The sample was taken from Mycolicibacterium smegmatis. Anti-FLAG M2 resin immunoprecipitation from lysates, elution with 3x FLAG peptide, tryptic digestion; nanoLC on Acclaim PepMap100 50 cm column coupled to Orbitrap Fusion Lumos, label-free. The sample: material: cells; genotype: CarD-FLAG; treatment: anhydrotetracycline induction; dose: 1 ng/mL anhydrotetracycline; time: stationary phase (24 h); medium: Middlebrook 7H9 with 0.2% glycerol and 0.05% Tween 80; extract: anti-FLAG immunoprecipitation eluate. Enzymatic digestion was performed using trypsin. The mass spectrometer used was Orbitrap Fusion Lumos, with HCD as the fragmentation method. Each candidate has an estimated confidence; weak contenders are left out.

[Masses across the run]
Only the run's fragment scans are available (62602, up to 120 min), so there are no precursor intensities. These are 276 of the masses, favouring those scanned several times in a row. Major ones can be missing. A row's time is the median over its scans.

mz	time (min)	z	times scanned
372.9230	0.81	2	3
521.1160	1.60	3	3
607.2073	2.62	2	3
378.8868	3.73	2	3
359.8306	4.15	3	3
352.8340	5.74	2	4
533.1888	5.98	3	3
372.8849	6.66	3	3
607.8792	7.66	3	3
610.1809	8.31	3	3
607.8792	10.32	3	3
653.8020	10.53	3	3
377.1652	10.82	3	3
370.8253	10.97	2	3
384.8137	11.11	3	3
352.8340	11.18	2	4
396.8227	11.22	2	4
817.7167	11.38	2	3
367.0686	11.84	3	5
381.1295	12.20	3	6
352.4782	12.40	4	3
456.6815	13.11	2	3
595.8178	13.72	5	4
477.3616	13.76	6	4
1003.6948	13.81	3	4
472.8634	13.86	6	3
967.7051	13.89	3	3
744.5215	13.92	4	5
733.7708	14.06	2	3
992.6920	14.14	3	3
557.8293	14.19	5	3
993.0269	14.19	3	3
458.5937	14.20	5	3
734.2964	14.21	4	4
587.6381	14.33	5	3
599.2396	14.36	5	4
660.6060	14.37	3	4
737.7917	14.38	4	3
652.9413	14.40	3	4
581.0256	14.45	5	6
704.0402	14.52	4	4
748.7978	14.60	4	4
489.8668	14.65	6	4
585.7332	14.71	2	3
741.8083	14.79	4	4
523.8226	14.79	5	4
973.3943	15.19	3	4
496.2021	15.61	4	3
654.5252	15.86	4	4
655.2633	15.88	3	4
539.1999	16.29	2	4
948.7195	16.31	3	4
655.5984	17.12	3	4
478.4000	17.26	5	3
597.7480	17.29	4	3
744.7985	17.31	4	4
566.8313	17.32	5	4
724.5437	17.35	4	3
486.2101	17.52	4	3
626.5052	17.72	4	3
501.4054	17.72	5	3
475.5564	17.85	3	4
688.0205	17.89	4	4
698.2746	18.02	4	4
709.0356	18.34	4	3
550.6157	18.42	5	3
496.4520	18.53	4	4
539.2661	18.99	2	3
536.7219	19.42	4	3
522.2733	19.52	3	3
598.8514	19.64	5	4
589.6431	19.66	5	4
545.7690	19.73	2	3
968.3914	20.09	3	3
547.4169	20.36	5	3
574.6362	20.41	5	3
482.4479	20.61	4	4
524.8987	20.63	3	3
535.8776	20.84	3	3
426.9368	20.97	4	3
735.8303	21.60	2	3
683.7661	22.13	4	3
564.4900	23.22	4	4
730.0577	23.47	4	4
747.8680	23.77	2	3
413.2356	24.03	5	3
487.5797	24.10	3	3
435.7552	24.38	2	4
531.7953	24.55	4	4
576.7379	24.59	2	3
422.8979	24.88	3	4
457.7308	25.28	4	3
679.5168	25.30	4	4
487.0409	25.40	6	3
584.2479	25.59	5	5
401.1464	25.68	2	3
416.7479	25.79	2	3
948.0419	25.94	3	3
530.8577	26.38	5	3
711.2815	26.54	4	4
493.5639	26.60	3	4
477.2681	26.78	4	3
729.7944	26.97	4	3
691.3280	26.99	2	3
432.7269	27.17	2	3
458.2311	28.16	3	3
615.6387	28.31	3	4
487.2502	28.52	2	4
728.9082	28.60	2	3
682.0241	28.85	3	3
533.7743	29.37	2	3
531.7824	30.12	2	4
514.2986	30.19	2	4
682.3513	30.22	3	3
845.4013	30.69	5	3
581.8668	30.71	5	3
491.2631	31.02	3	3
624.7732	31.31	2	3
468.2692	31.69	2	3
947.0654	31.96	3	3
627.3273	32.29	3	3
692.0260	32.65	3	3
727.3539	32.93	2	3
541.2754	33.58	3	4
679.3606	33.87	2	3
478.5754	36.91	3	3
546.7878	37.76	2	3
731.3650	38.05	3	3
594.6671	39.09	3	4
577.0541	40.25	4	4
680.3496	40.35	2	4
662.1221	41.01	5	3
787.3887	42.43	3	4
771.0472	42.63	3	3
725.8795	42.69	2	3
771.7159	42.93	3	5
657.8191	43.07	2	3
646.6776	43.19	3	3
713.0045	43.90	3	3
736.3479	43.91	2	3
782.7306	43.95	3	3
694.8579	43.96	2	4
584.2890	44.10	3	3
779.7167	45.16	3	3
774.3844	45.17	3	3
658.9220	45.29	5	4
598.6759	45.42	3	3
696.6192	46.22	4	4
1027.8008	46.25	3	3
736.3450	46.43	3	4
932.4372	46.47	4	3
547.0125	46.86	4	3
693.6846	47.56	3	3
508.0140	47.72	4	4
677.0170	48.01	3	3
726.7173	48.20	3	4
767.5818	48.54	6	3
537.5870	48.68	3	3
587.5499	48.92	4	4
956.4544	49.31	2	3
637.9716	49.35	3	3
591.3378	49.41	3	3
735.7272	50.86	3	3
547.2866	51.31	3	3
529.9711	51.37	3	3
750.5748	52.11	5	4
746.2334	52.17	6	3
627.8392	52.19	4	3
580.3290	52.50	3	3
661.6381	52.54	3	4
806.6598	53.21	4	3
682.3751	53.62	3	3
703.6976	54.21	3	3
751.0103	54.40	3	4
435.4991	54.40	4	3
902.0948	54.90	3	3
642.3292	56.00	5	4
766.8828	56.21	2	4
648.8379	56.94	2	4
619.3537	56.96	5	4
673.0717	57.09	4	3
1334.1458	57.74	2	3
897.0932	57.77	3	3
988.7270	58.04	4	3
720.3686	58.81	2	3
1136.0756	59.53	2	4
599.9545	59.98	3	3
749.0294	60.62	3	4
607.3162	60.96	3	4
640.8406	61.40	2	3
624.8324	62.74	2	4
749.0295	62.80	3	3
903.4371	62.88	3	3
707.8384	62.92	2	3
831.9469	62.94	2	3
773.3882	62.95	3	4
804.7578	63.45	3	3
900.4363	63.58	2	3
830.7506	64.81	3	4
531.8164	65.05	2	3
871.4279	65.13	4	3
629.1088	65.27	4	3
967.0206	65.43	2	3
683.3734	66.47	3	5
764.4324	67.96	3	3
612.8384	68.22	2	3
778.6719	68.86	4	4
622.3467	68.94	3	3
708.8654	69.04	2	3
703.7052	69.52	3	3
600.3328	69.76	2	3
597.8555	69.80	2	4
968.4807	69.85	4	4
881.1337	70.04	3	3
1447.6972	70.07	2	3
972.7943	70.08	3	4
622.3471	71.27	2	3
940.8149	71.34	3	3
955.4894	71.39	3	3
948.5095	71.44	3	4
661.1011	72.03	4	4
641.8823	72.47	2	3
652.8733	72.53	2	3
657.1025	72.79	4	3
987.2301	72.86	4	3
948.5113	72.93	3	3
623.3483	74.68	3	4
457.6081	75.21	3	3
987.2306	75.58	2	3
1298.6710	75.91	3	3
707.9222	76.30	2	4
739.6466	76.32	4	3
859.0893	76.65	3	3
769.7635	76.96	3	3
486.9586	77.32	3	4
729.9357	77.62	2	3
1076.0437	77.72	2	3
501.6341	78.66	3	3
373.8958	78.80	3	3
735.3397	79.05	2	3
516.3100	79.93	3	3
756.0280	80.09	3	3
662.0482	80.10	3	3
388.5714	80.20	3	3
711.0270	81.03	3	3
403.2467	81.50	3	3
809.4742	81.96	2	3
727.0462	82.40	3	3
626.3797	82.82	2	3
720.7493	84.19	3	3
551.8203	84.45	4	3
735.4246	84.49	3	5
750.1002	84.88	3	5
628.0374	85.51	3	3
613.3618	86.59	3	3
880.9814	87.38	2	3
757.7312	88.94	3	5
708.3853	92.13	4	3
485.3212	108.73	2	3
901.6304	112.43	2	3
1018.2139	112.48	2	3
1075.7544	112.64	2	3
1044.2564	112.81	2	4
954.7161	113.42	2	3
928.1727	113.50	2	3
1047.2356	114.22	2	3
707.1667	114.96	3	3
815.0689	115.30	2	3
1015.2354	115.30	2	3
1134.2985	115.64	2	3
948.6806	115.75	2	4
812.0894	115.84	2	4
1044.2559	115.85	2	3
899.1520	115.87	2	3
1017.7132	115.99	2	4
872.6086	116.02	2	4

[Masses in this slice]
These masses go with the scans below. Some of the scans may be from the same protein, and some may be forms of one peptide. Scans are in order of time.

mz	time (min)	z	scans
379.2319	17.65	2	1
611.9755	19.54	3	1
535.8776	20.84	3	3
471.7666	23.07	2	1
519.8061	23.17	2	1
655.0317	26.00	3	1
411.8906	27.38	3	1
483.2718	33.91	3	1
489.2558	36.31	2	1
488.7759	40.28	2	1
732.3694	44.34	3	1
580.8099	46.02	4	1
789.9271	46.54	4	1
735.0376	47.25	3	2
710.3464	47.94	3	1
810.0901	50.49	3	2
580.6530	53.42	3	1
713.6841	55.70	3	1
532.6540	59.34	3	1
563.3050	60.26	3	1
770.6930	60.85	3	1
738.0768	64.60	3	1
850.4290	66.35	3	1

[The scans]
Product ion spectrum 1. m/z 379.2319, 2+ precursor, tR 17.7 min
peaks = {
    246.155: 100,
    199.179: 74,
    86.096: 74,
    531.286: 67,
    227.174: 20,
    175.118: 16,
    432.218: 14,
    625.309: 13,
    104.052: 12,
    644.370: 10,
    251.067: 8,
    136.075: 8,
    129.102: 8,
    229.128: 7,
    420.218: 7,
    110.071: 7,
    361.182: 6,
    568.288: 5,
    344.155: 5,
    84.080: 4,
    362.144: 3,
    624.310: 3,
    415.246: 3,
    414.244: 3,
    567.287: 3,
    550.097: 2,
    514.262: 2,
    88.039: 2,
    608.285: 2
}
Identified fragments: y2 = 246.16 | a2 = 199.18 | imm. L/I = 86.10 | y5 = 531.29 | b2 = 227.17 | y1 = 175.12 | y4 = 432.22 | y6 = 644.37 | y2-NH3 = 229.13 | y3 = 361.18 | y3-NH3 = 344.16 | y5-NH3 = 514.26 | imm. D = 88.04
Rank 1: IIVADAR
ID confidence: 0.98
Source protein: Small ribosomal subunit protein bS16 (rpsP, A0QV37)

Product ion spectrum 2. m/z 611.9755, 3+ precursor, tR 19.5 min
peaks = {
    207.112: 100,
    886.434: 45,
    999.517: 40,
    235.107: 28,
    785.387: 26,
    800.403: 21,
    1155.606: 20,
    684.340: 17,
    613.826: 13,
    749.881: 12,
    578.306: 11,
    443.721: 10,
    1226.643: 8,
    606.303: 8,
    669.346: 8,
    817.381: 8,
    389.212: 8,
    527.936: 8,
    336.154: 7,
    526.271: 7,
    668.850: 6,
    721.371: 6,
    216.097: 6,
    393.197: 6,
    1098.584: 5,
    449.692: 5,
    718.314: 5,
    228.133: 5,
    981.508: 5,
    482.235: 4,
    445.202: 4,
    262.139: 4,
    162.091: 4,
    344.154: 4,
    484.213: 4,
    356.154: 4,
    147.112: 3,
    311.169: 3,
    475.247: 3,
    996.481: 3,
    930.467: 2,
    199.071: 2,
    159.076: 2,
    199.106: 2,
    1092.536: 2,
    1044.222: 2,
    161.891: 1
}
Identified fragments: a2 = 207.11 | y9 = 886.43 | y10 = 999.52 | b2 = 235.11 | y8 = 785.39 | y17^2 = 800.40 | y12 = 1155.61 | y7 = 684.34 | y13^2 = 613.83 | y16^2 = 749.88 | y12^2 = 578.31 | y9^2 = 443.72 | y13 = 1226.64 | y14-NH3^2 = 669.35 | b9-H2O = 817.38 | y4 = 389.21 | b3 = 336.15 | y5 = 526.27 | y14-H2O^2 = 668.85 | y15^2 = 721.37 | SQ internal = 216.10 | y8^2 = 393.20 | y11 = 1098.58 | b8-H2O = 718.31 | AGV internal = 228.13 | y10-H2O = 981.51 | GSQA internal = 344.15 | y1 = 147.11 | b10-H2O = 930.47 | TG internal = 159.08
Rank 1: SFTGSQAGVITTGTHGNAK
ID confidence: 0.99
Source protein: Aspartokinase (ask, I7GFK4)

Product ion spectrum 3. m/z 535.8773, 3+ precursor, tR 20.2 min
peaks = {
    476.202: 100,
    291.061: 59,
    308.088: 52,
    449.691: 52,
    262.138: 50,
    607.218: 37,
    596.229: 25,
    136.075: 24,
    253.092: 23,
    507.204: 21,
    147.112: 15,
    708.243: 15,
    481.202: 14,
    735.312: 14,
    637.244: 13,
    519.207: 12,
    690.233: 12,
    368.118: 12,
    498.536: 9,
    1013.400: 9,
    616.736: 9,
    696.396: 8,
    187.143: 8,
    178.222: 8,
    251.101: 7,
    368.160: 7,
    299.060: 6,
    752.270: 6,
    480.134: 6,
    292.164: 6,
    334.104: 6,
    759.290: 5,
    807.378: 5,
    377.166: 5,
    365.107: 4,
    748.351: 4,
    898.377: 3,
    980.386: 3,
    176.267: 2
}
Identified fragments: none made
Rank 1: no confident match

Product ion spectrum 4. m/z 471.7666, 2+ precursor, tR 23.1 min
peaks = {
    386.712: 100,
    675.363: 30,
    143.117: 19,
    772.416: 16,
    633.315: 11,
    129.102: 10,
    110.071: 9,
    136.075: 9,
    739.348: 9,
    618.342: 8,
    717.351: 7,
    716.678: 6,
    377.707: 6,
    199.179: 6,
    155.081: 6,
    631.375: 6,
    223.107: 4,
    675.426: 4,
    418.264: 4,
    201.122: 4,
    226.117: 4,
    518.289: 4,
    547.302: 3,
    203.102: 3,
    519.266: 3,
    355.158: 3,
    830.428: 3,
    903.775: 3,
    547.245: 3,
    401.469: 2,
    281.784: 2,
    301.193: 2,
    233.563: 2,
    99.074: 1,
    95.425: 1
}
Identified fragments: y8^2 = 386.71 | y7 = 675.36 | a2 = 143.12 | y8 = 772.42 | y1-H2O = 129.10 | y6 = 618.34 | y8-H2O^2 = 377.71 | PG internal = 155.08 | y4 = 418.26 | PGA internal = 226.12 | y5 = 547.30 | PGAE internal = 355.16
Rank 1: GLPGAEGTLK
ID confidence: 0.99
Source protein: Small ribosomal subunit protein bS16 (rpsP, A0QV37)

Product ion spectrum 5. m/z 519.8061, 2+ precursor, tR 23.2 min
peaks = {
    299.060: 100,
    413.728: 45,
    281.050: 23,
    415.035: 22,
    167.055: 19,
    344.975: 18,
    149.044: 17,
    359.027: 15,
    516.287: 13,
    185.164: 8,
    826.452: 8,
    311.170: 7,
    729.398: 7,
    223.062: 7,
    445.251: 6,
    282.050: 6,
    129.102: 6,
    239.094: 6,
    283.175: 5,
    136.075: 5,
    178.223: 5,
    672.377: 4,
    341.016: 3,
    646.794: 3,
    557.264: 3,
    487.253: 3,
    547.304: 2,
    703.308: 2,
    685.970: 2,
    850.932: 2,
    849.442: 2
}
Identified fragments: y10^2 = 413.73 | y6 = 516.29 | a2 = 185.16 | y10 = 826.45 | VPGG internal = 311.17 | y9 = 729.40 | y5 = 445.25 | y8 = 672.38
Rank 1: LVPGGVAAAAGR
ID confidence: 0.90
Source protein: histidine kinase (MSMEI_1598, I7G4G6)

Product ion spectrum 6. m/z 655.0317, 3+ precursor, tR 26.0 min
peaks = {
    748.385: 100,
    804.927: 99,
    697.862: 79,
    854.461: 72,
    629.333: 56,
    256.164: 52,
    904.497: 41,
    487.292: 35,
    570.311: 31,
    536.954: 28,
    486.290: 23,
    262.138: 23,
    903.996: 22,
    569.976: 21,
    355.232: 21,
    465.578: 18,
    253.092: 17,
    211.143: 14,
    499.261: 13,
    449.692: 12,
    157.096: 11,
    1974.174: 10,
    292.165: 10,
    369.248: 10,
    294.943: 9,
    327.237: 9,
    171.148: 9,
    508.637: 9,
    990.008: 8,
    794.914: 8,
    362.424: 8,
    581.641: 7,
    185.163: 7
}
Identified fragments: y15^2 = 748.39 | y16^2 = 804.93 | y14^2 = 697.86 | y17^2 = 854.46 | y13^2 = 629.33 | b3 = 256.16 | y18^2+i = 904.50 | y17^3+i = 570.31 | y18^2 = 904.00 | y17^3 = 569.98 | b4 = 355.23 | b2 = 157.10 | a4 = 327.24
Rank 1: GVVVLTHGAGGNRDGALLTR
ID confidence: 0.90
Source protein: KANL3/Tex30 alpha/beta hydrolase-like domain-containing protein (MSMEI_0805, I7F6R1)

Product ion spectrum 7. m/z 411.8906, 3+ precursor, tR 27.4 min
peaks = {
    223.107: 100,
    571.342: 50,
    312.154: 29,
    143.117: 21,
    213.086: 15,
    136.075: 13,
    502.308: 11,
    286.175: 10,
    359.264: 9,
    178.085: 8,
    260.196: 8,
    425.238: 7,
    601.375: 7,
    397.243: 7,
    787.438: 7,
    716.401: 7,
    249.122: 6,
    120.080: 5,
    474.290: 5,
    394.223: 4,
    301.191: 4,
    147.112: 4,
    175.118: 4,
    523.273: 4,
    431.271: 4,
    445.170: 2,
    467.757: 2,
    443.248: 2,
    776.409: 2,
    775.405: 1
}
Identified fragments: a2 = 143.12 | y4 = 502.31 | y5 = 601.38 | y7 = 787.44 | y6 = 716.40 | imm. F = 120.08 | y7^2 = 394.22 | y5^2 = 301.19 | y1 = 175.12 | y9-H2O^2 = 523.27 | y3 = 431.27 | y8^2 = 467.76
Rank 1: GLEFADVAQKR
ID confidence: 0.99
Source protein: DoxX (MSMEI_3172, I7FDP6)

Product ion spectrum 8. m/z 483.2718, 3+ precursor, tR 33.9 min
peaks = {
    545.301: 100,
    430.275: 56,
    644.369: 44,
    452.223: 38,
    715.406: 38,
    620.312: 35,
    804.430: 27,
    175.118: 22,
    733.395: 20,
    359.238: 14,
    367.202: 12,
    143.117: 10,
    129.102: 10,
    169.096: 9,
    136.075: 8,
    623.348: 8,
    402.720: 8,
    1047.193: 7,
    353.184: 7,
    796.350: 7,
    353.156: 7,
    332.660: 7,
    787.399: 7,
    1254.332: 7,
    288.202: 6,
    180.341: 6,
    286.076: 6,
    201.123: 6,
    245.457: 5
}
Identified fragments: y5 = 545.30 | y4 = 430.28 | y6 = 644.37 | b4 = 452.22 | y7 = 715.41 | b6 = 620.31 | b8 = 804.43 | y1 = 175.12 | b7 = 733.40 | y3 = 359.24 | b7^2 = 367.20 | PA internal = 169.10 | b8^2 = 402.72 | b3 = 353.16 | b8-NH3 = 787.40 | y2 = 288.20
Rank 1: THNVPALAVDAALR
ID confidence: 0.99
Source protein: KANL3/Tex30 alpha/beta hydrolase-like domain-containing protein (MSMEI_0805, I7F6R1)

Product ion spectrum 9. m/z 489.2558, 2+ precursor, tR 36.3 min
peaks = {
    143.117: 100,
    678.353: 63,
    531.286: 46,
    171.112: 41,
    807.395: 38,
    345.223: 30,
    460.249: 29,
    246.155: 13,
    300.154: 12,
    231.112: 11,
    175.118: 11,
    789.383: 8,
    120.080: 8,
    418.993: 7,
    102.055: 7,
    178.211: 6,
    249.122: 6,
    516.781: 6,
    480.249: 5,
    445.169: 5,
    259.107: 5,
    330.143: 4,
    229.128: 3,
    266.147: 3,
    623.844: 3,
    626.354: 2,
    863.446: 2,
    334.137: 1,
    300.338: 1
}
Identified fragments: a2 = 143.12 | y6 = 678.35 | y5 = 531.29 | b2 = 171.11 | y7 = 807.40 | y3 = 345.22 | y4 = 460.25 | y2 = 246.16 | b3 = 300.15 | y1 = 175.12 | y7-H2O = 789.38 | imm. F = 120.08 | imm. E = 102.06 | precursor-H2O^2 = 480.25 | y2-NH3 = 229.13 | y5^2 = 266.15 | FAD internal = 334.14
Rank 1: GLEFADVAR
ID confidence: 0.99
Source protein: DoxX (MSMEI_3172, I7FDP6)

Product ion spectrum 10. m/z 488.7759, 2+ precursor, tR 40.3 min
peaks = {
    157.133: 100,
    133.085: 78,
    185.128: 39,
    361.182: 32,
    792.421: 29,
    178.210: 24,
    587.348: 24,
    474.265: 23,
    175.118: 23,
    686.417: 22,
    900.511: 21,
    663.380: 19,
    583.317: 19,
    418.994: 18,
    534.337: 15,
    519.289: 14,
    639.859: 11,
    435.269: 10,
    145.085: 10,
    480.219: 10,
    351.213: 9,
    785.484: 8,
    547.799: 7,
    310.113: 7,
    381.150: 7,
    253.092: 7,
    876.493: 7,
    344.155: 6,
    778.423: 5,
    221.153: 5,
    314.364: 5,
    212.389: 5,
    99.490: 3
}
Identified fragments: a2 = 157.13 | b2 = 185.13 | y6 = 792.42 | y1 = 175.12 | y5 = 663.38 | y4 = 534.34 | y3 = 435.27
Rank 1: ALEEVFIR
ID confidence: 0.99
Source protein: ATP-dependent DNA helicase (pcrA, A0R3N3)
Probably mixed in: ALIAGHDVVLLGER/3 at m/z 488.29, with y3 = 361.18 | y4 = 474.27 | y5 = 587.35 | y6 = 686.42 | y7 = 785.48 | b9 = 876.49 | y8 = 900.51

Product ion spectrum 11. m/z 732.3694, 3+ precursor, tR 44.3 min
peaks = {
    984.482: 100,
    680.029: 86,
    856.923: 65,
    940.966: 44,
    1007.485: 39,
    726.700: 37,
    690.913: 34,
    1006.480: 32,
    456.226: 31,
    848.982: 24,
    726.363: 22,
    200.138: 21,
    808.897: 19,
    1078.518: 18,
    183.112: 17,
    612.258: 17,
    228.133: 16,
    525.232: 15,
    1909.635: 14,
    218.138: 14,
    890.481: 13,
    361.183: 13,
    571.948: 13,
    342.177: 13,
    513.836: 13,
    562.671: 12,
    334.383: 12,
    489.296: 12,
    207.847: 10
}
Identified fragments: y18^2 = 984.48 | y15^2 = 856.92 | y17^2 = 940.97 | precursor-H2O^3+i = 726.70 | precursor-H2O^3 = 726.36 | a2 = 200.14 | b2 = 228.13 | y8 = 890.48 | y3 = 361.18
Rank 1: QVSPAPPPREMDMLLTAGER
ID confidence: 0.90
Source protein: Aspartokinase (ask, I7GFK4)

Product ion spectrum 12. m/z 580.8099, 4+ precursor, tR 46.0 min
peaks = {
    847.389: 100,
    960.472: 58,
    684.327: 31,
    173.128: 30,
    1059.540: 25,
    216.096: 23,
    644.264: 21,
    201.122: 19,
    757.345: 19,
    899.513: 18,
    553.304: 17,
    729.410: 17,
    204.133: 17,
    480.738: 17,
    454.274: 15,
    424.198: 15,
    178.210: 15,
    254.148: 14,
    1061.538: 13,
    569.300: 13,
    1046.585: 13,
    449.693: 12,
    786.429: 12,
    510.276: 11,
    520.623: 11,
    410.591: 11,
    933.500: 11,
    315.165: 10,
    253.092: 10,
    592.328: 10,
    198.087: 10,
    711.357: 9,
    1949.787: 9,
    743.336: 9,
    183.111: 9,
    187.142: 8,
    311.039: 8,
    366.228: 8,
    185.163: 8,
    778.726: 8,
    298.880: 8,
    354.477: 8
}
Identified fragments: y7 = 847.39 | y8 = 960.47 | y6 = 684.33 | a2 = 173.13 | y9 = 1059.54 | SQ internal = 216.10 | b2 = 201.12 | b9 = 899.51 | b7 = 729.41 | y2 = 204.13 | y8^2 = 480.74 | y4 = 454.27 | y7^2 = 424.20 | b3-H2O = 254.15 | y5 = 569.30 | b10 = 1046.59 | SQV internal = 315.17 | DH internal = 253.09 | SQ-H2O internal = 198.09 | y12^2 = 711.36 | b2-H2O = 183.11
Rank 1: LSALKSEIGFSQVLYDDHIGK
ID confidence: 0.98
Source protein: Aspartokinase (ask, I7GFK4)

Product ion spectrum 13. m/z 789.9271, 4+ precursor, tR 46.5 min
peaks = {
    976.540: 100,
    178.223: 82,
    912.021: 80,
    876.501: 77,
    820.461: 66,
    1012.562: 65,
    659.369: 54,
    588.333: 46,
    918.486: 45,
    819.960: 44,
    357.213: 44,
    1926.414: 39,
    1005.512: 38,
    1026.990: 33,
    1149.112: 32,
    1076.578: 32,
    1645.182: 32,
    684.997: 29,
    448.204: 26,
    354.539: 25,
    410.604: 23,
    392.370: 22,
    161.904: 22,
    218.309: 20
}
Identified fragments: b18^2 = 976.54 | b17^2 = 912.02 | b16^2 = 876.50 | b15^2+i = 820.46 | y7 = 659.37 | y6 = 588.33 | y10 = 918.49 | b15^2 = 819.96 | b3 = 357.21 | y11 = 1005.51 | b20^2 = 1076.58
Rank 1: VKEPKPSKLDLFNAALAEAESGTTAAATTPK
ID confidence: 0.90
Source protein: Small ribosomal subunit protein bS16 (rpsP, A0QV37)

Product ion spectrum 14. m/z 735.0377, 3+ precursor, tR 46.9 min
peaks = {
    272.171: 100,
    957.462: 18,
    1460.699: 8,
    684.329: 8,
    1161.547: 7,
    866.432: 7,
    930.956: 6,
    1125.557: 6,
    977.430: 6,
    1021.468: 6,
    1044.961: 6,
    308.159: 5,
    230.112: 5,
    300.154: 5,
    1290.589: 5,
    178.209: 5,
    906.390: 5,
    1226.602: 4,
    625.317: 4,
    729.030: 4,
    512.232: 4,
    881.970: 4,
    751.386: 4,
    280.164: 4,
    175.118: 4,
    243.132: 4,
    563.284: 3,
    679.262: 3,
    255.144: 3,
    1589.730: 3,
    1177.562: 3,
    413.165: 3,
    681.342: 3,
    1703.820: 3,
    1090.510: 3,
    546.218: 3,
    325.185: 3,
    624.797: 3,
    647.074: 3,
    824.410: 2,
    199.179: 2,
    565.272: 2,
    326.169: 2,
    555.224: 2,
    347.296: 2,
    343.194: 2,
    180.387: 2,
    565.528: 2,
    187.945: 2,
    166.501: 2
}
Identified fragments: y2 = 272.17 | b19-H2O^2 = 957.46 | y6 = 684.33 | y17^2 = 866.43 | y18^2 = 930.96 | y9 = 1021.47 | b2 = 230.11 | LEG internal = 300.15 | b6-NH3 = 625.32 | precursor-H2O^3 = 729.03 | b5-NH3 = 512.23 | b15-H2O^2 = 751.39 | y1 = 175.12 | LE internal = 243.13 | y2-NH3 = 255.14 | y11 = 1177.56 | PEAD internal = 413.17 | y13^2 = 681.34 | b3-H2O = 325.19 | y12^2 = 624.80 | b8-H2O = 824.41 | b3-NH3 = 326.17 | b3 = 343.19
Rank 1: QTLEGLEAIAGVAHEPEADPR
ID confidence: 0.99
Source protein: KANL3/Tex30 alpha/beta hydrolase-like domain-containing protein (MSMEI_0805, I7F6R1)

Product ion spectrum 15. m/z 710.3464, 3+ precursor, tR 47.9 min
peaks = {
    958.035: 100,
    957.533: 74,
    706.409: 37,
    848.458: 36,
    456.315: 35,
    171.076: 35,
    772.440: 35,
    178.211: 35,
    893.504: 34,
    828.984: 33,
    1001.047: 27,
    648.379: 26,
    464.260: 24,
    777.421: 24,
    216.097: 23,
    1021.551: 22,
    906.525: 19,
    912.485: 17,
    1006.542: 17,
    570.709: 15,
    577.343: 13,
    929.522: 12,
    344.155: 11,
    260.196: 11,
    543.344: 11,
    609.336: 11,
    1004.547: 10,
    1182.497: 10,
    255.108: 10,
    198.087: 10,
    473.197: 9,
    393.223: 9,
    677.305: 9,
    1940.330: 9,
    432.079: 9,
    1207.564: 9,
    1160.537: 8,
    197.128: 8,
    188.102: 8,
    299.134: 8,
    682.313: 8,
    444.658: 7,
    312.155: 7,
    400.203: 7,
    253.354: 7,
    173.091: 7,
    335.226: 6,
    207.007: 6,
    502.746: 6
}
Identified fragments: y8 = 848.46 | y6 = 648.38 | y4 = 464.26 | y7 = 777.42 | y5 = 577.34 | y9-H2O = 929.52 | y10 = 1004.55 | b13 = 1182.50 | y3 = 393.22 | b8 = 682.31
Rank 1: GPPSGSAQADQEGVAEAIAFAR
ID confidence: 0.90
Source protein: KANL3/Tex30 alpha/beta hydrolase-like domain-containing protein (MSMEI_0805, I7F6R1)

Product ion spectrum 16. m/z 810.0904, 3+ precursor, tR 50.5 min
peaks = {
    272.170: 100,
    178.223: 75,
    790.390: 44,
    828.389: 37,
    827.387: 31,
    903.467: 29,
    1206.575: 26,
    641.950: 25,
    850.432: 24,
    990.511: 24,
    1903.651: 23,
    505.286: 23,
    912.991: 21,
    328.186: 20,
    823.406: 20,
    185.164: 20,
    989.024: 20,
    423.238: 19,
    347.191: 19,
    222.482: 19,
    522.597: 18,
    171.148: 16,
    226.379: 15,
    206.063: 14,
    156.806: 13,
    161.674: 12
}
Identified fragments: y8 = 790.39 | y9 = 903.47 | y12 = 1206.58 | y10 = 990.51 | y3 = 347.19
Rank 1: VTASVAAALPAGAAASESIADSAVAEK
ID confidence: 0.60
Source protein: DoxX (MSMEI_3172, I7FDP6), if the peptide is right

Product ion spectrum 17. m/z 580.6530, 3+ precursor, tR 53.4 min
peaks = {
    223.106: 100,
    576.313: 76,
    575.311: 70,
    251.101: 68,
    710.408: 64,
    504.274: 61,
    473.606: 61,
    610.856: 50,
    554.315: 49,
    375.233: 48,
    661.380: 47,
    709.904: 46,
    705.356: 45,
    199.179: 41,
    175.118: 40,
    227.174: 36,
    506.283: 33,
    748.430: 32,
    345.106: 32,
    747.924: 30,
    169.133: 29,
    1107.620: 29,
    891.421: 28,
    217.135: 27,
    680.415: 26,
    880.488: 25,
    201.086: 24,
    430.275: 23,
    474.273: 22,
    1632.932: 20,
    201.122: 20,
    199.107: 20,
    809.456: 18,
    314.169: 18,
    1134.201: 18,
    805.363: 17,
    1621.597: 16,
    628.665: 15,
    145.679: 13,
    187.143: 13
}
Identified fragments: a2 = 223.11 | b2 = 251.10 | y14^2+i = 710.41 | y14^3 = 473.61 | y12^2 = 610.86 | y11^2 = 554.32 | y13^2 = 661.38 | y14^2 = 709.90 | y1 = 175.12 | y11 = 1107.62 | y6 = 680.42 | y8 = 880.49 | y4 = 430.28 | y7 = 809.46 | LAE internal = 314.17
Rank 1: SYAPTIGGLAEHLAALR
ID confidence: 0.99
Source protein: 1-deoxy-D-xylulose-5-phosphate synthase (dxs, A0QW19)

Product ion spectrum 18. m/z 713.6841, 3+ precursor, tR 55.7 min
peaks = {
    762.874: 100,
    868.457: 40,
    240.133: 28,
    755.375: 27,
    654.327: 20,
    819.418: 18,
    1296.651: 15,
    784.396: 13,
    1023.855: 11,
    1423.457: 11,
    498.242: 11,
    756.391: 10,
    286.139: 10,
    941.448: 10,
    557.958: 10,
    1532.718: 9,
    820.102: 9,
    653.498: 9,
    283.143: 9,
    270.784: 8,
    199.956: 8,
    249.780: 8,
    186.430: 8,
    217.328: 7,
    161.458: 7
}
Identified fragments: y14^2 = 762.87 | y8 = 868.46 | b3-H2O = 240.13 | y7 = 755.38 | y6 = 654.33 | y15^2 = 819.42 | y12 = 1296.65 | y4 = 498.24 | y17^2 = 941.45
Rank 1: GSIEDIPMEDAILTGVAHDR
ID confidence: 0.90
Source protein: Aspartokinase (ask, I7GFK4)

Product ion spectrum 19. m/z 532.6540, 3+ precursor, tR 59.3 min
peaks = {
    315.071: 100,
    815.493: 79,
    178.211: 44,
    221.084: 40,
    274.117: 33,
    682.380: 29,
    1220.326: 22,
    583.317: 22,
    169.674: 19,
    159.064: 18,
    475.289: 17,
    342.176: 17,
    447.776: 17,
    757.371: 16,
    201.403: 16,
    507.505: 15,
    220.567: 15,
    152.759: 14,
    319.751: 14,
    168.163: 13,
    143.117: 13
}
Identified fragments: y9 = 815.49 | b7 = 682.38 | b6 = 583.32 | y5 = 475.29 | NGAV internal = 342.18
Rank 1: INGAVQVVGGLLLASGK
ID confidence: 0.90
Source protein: DoxX (MSMEI_3172, I7FDP6)

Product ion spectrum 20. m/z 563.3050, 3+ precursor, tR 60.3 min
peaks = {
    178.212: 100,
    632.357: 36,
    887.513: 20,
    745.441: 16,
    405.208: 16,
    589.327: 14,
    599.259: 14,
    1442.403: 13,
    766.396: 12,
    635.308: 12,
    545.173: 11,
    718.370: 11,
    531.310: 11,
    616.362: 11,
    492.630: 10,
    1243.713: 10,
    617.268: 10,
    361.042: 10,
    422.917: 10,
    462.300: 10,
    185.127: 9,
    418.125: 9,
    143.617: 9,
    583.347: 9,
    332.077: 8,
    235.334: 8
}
Identified fragments: y6 = 632.36 | y9 = 887.51 | y7 = 745.44 | b7-H2O = 599.26 | y5 = 531.31 | b7 = 617.27
Rank 1: VAGAGC[+57.0215]TLAAAITAELAK
ID confidence: 0.90
Source protein: pyridoxal kinase (MSMEG_0464, A0QPP0)

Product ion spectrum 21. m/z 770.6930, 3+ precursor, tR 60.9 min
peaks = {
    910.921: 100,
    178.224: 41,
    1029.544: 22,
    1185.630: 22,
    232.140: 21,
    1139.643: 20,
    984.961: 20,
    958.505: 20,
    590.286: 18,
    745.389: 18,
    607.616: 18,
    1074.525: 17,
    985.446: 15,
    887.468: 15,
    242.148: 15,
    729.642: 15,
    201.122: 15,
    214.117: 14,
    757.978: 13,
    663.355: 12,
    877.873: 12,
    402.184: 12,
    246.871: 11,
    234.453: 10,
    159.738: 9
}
Identified fragments: y17^2 = 910.92 | y2 = 232.14 | y10^2 = 590.29 | b3 = 214.12
Rank 1: GGVEFPGSDAVDVLFDRDSDGR
ID confidence: 0.60
Source protein: pyridoxal kinase (MSMEG_0464, A0QPP0), if the peptide is right

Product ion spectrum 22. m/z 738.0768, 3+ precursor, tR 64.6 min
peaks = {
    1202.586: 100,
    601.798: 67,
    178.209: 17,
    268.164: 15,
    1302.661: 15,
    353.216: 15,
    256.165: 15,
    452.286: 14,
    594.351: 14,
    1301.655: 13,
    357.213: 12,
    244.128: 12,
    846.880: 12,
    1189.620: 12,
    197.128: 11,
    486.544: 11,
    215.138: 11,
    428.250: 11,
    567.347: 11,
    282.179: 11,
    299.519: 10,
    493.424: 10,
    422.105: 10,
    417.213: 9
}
Identified fragments: y11 = 1202.59 | y11^2 = 601.80 | b3-H2O = 268.16 | y12+i = 1302.66 | VVPG internal = 353.22 | AAL internal = 256.17 | b7-H2O = 594.35 | y12 = 1301.66 | b4 = 357.21 | TAA internal = 244.13 | b2-H2O = 197.13 | b2 = 215.14 | b5 = 428.25
Rank 1: LTAAALALSVVPGSLGSHSFWK
ID confidence: 0.60
Source protein: DoxX (MSMEI_3172, I7FDP6), if the peptide is right

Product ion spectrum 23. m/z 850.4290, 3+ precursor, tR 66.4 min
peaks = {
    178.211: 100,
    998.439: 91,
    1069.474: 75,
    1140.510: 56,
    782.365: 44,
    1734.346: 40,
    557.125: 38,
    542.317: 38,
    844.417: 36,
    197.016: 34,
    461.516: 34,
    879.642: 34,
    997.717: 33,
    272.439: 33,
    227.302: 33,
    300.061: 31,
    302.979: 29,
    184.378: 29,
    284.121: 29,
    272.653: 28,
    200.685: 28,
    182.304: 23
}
Identified fragments: y8 = 998.44 | y9 = 1069.47 | y10 = 1140.51 | y6 = 782.37 | precursor-H2O^3 = 844.42
Rank 1: EKSEPVAVATVINAAASEVEDYTR
ID confidence: 0.60
Source protein: histidine kinase (MSMEI_1598, I7G4G6), if the peptide is right

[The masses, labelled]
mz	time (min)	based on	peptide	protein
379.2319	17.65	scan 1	IIVADAR	rpsP
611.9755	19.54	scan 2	SFTGSQAGVITTGTHGNAK	ask
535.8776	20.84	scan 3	unlabelled	-
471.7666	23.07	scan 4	GLPGAEGTLK	rpsP
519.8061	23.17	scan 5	LVPGGVAAAAGR	histidine kinase (I7G4G6)
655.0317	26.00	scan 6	GVVVLTHGAGGNRDGALLTR	KANL3/Tex30 alpha/beta hydrolase-like domain-containing protein (I7F6R1)
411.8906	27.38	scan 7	GLEFADVAQKR	DoxX (I7FDP6)
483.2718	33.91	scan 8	THNVPALAVDAALR	KANL3/Tex30 alpha/beta hydrolase-like domain-containing protein (I7F6R1)
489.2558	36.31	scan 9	GLEFADVAR	DoxX (I7FDP6)
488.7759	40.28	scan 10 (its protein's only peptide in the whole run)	ALEEVFIR	pcrA (rests on one peptide)
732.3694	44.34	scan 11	QVSPAPPPREMDMLLTAGER	ask
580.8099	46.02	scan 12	LSALKSEIGFSQVLYDDHIGK	ask
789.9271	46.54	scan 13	VKEPKPSKLDLFNAALAEAESGTTAAATTPK	rpsP
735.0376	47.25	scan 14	QTLEGLEAIAGVAHEPEADPR	KANL3/Tex30 alpha/beta hydrolase-like domain-containing protein (I7F6R1)
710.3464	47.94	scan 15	GPPSGSAQADQEGVAEAIAFAR	KANL3/Tex30 alpha/beta hydrolase-like domain-containing protein (I7F6R1)
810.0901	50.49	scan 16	VTASVAAALPAGAAASESIADSAVAEK (uncertain)	DoxX (I7FDP6), if the peptide is right
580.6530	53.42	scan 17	SYAPTIGGLAEHLAALR	dxs
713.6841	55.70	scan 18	GSIEDIPMEDAILTGVAHDR	ask
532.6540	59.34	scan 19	INGAVQVVGGLLLASGK	DoxX (I7FDP6)
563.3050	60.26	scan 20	VAGAGC[+57.0215]TLAAAITAELAK	pyridoxal kinase (A0QPP0)
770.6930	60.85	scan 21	GGVEFPGSDAVDVLFDRDSDGR (uncertain)	pyridoxal kinase (A0QPP0), if the peptide is right
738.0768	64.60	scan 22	LTAAALALSVVPGSLGSHSFWK (uncertain)	DoxX (I7FDP6), if the peptide is right
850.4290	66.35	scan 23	EKSEPVAVATVINAAASEVEDYTR (uncertain)	histidine kinase (I7G4G6), if the peptide is right

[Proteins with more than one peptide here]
- Scans 1, 4 and 13: 3 peptides of Small ribosomal subunit protein bS16 (rpsP, A0QV37). These scans cover residues 20-26 and 85-125 of its 156 residues.
- Scans 2, 11, 12 and 18: 4 peptides of Aspartokinase (ask, I7GFK4). These scans cover residues 56-75, 94-112, 243-262 and 326-346 of its 421 residues.
- Scans 6, 8, 14 and 15: 4 peptides of KANL3/Tex30 alpha/beta hydrolase-like domain-containing protein (MSMEI_0805, I7F6R1). These scans cover residues 7-47, 73-94 and 197-210 of its 215 residues.
- Scans 7, 9 and 19: 3 peptides of DoxX (MSMEI_3172, I7FDP6). These scans cover residues 52-68 and 230-249 of its 291 residues. Scans 16 and 22 may belong here too.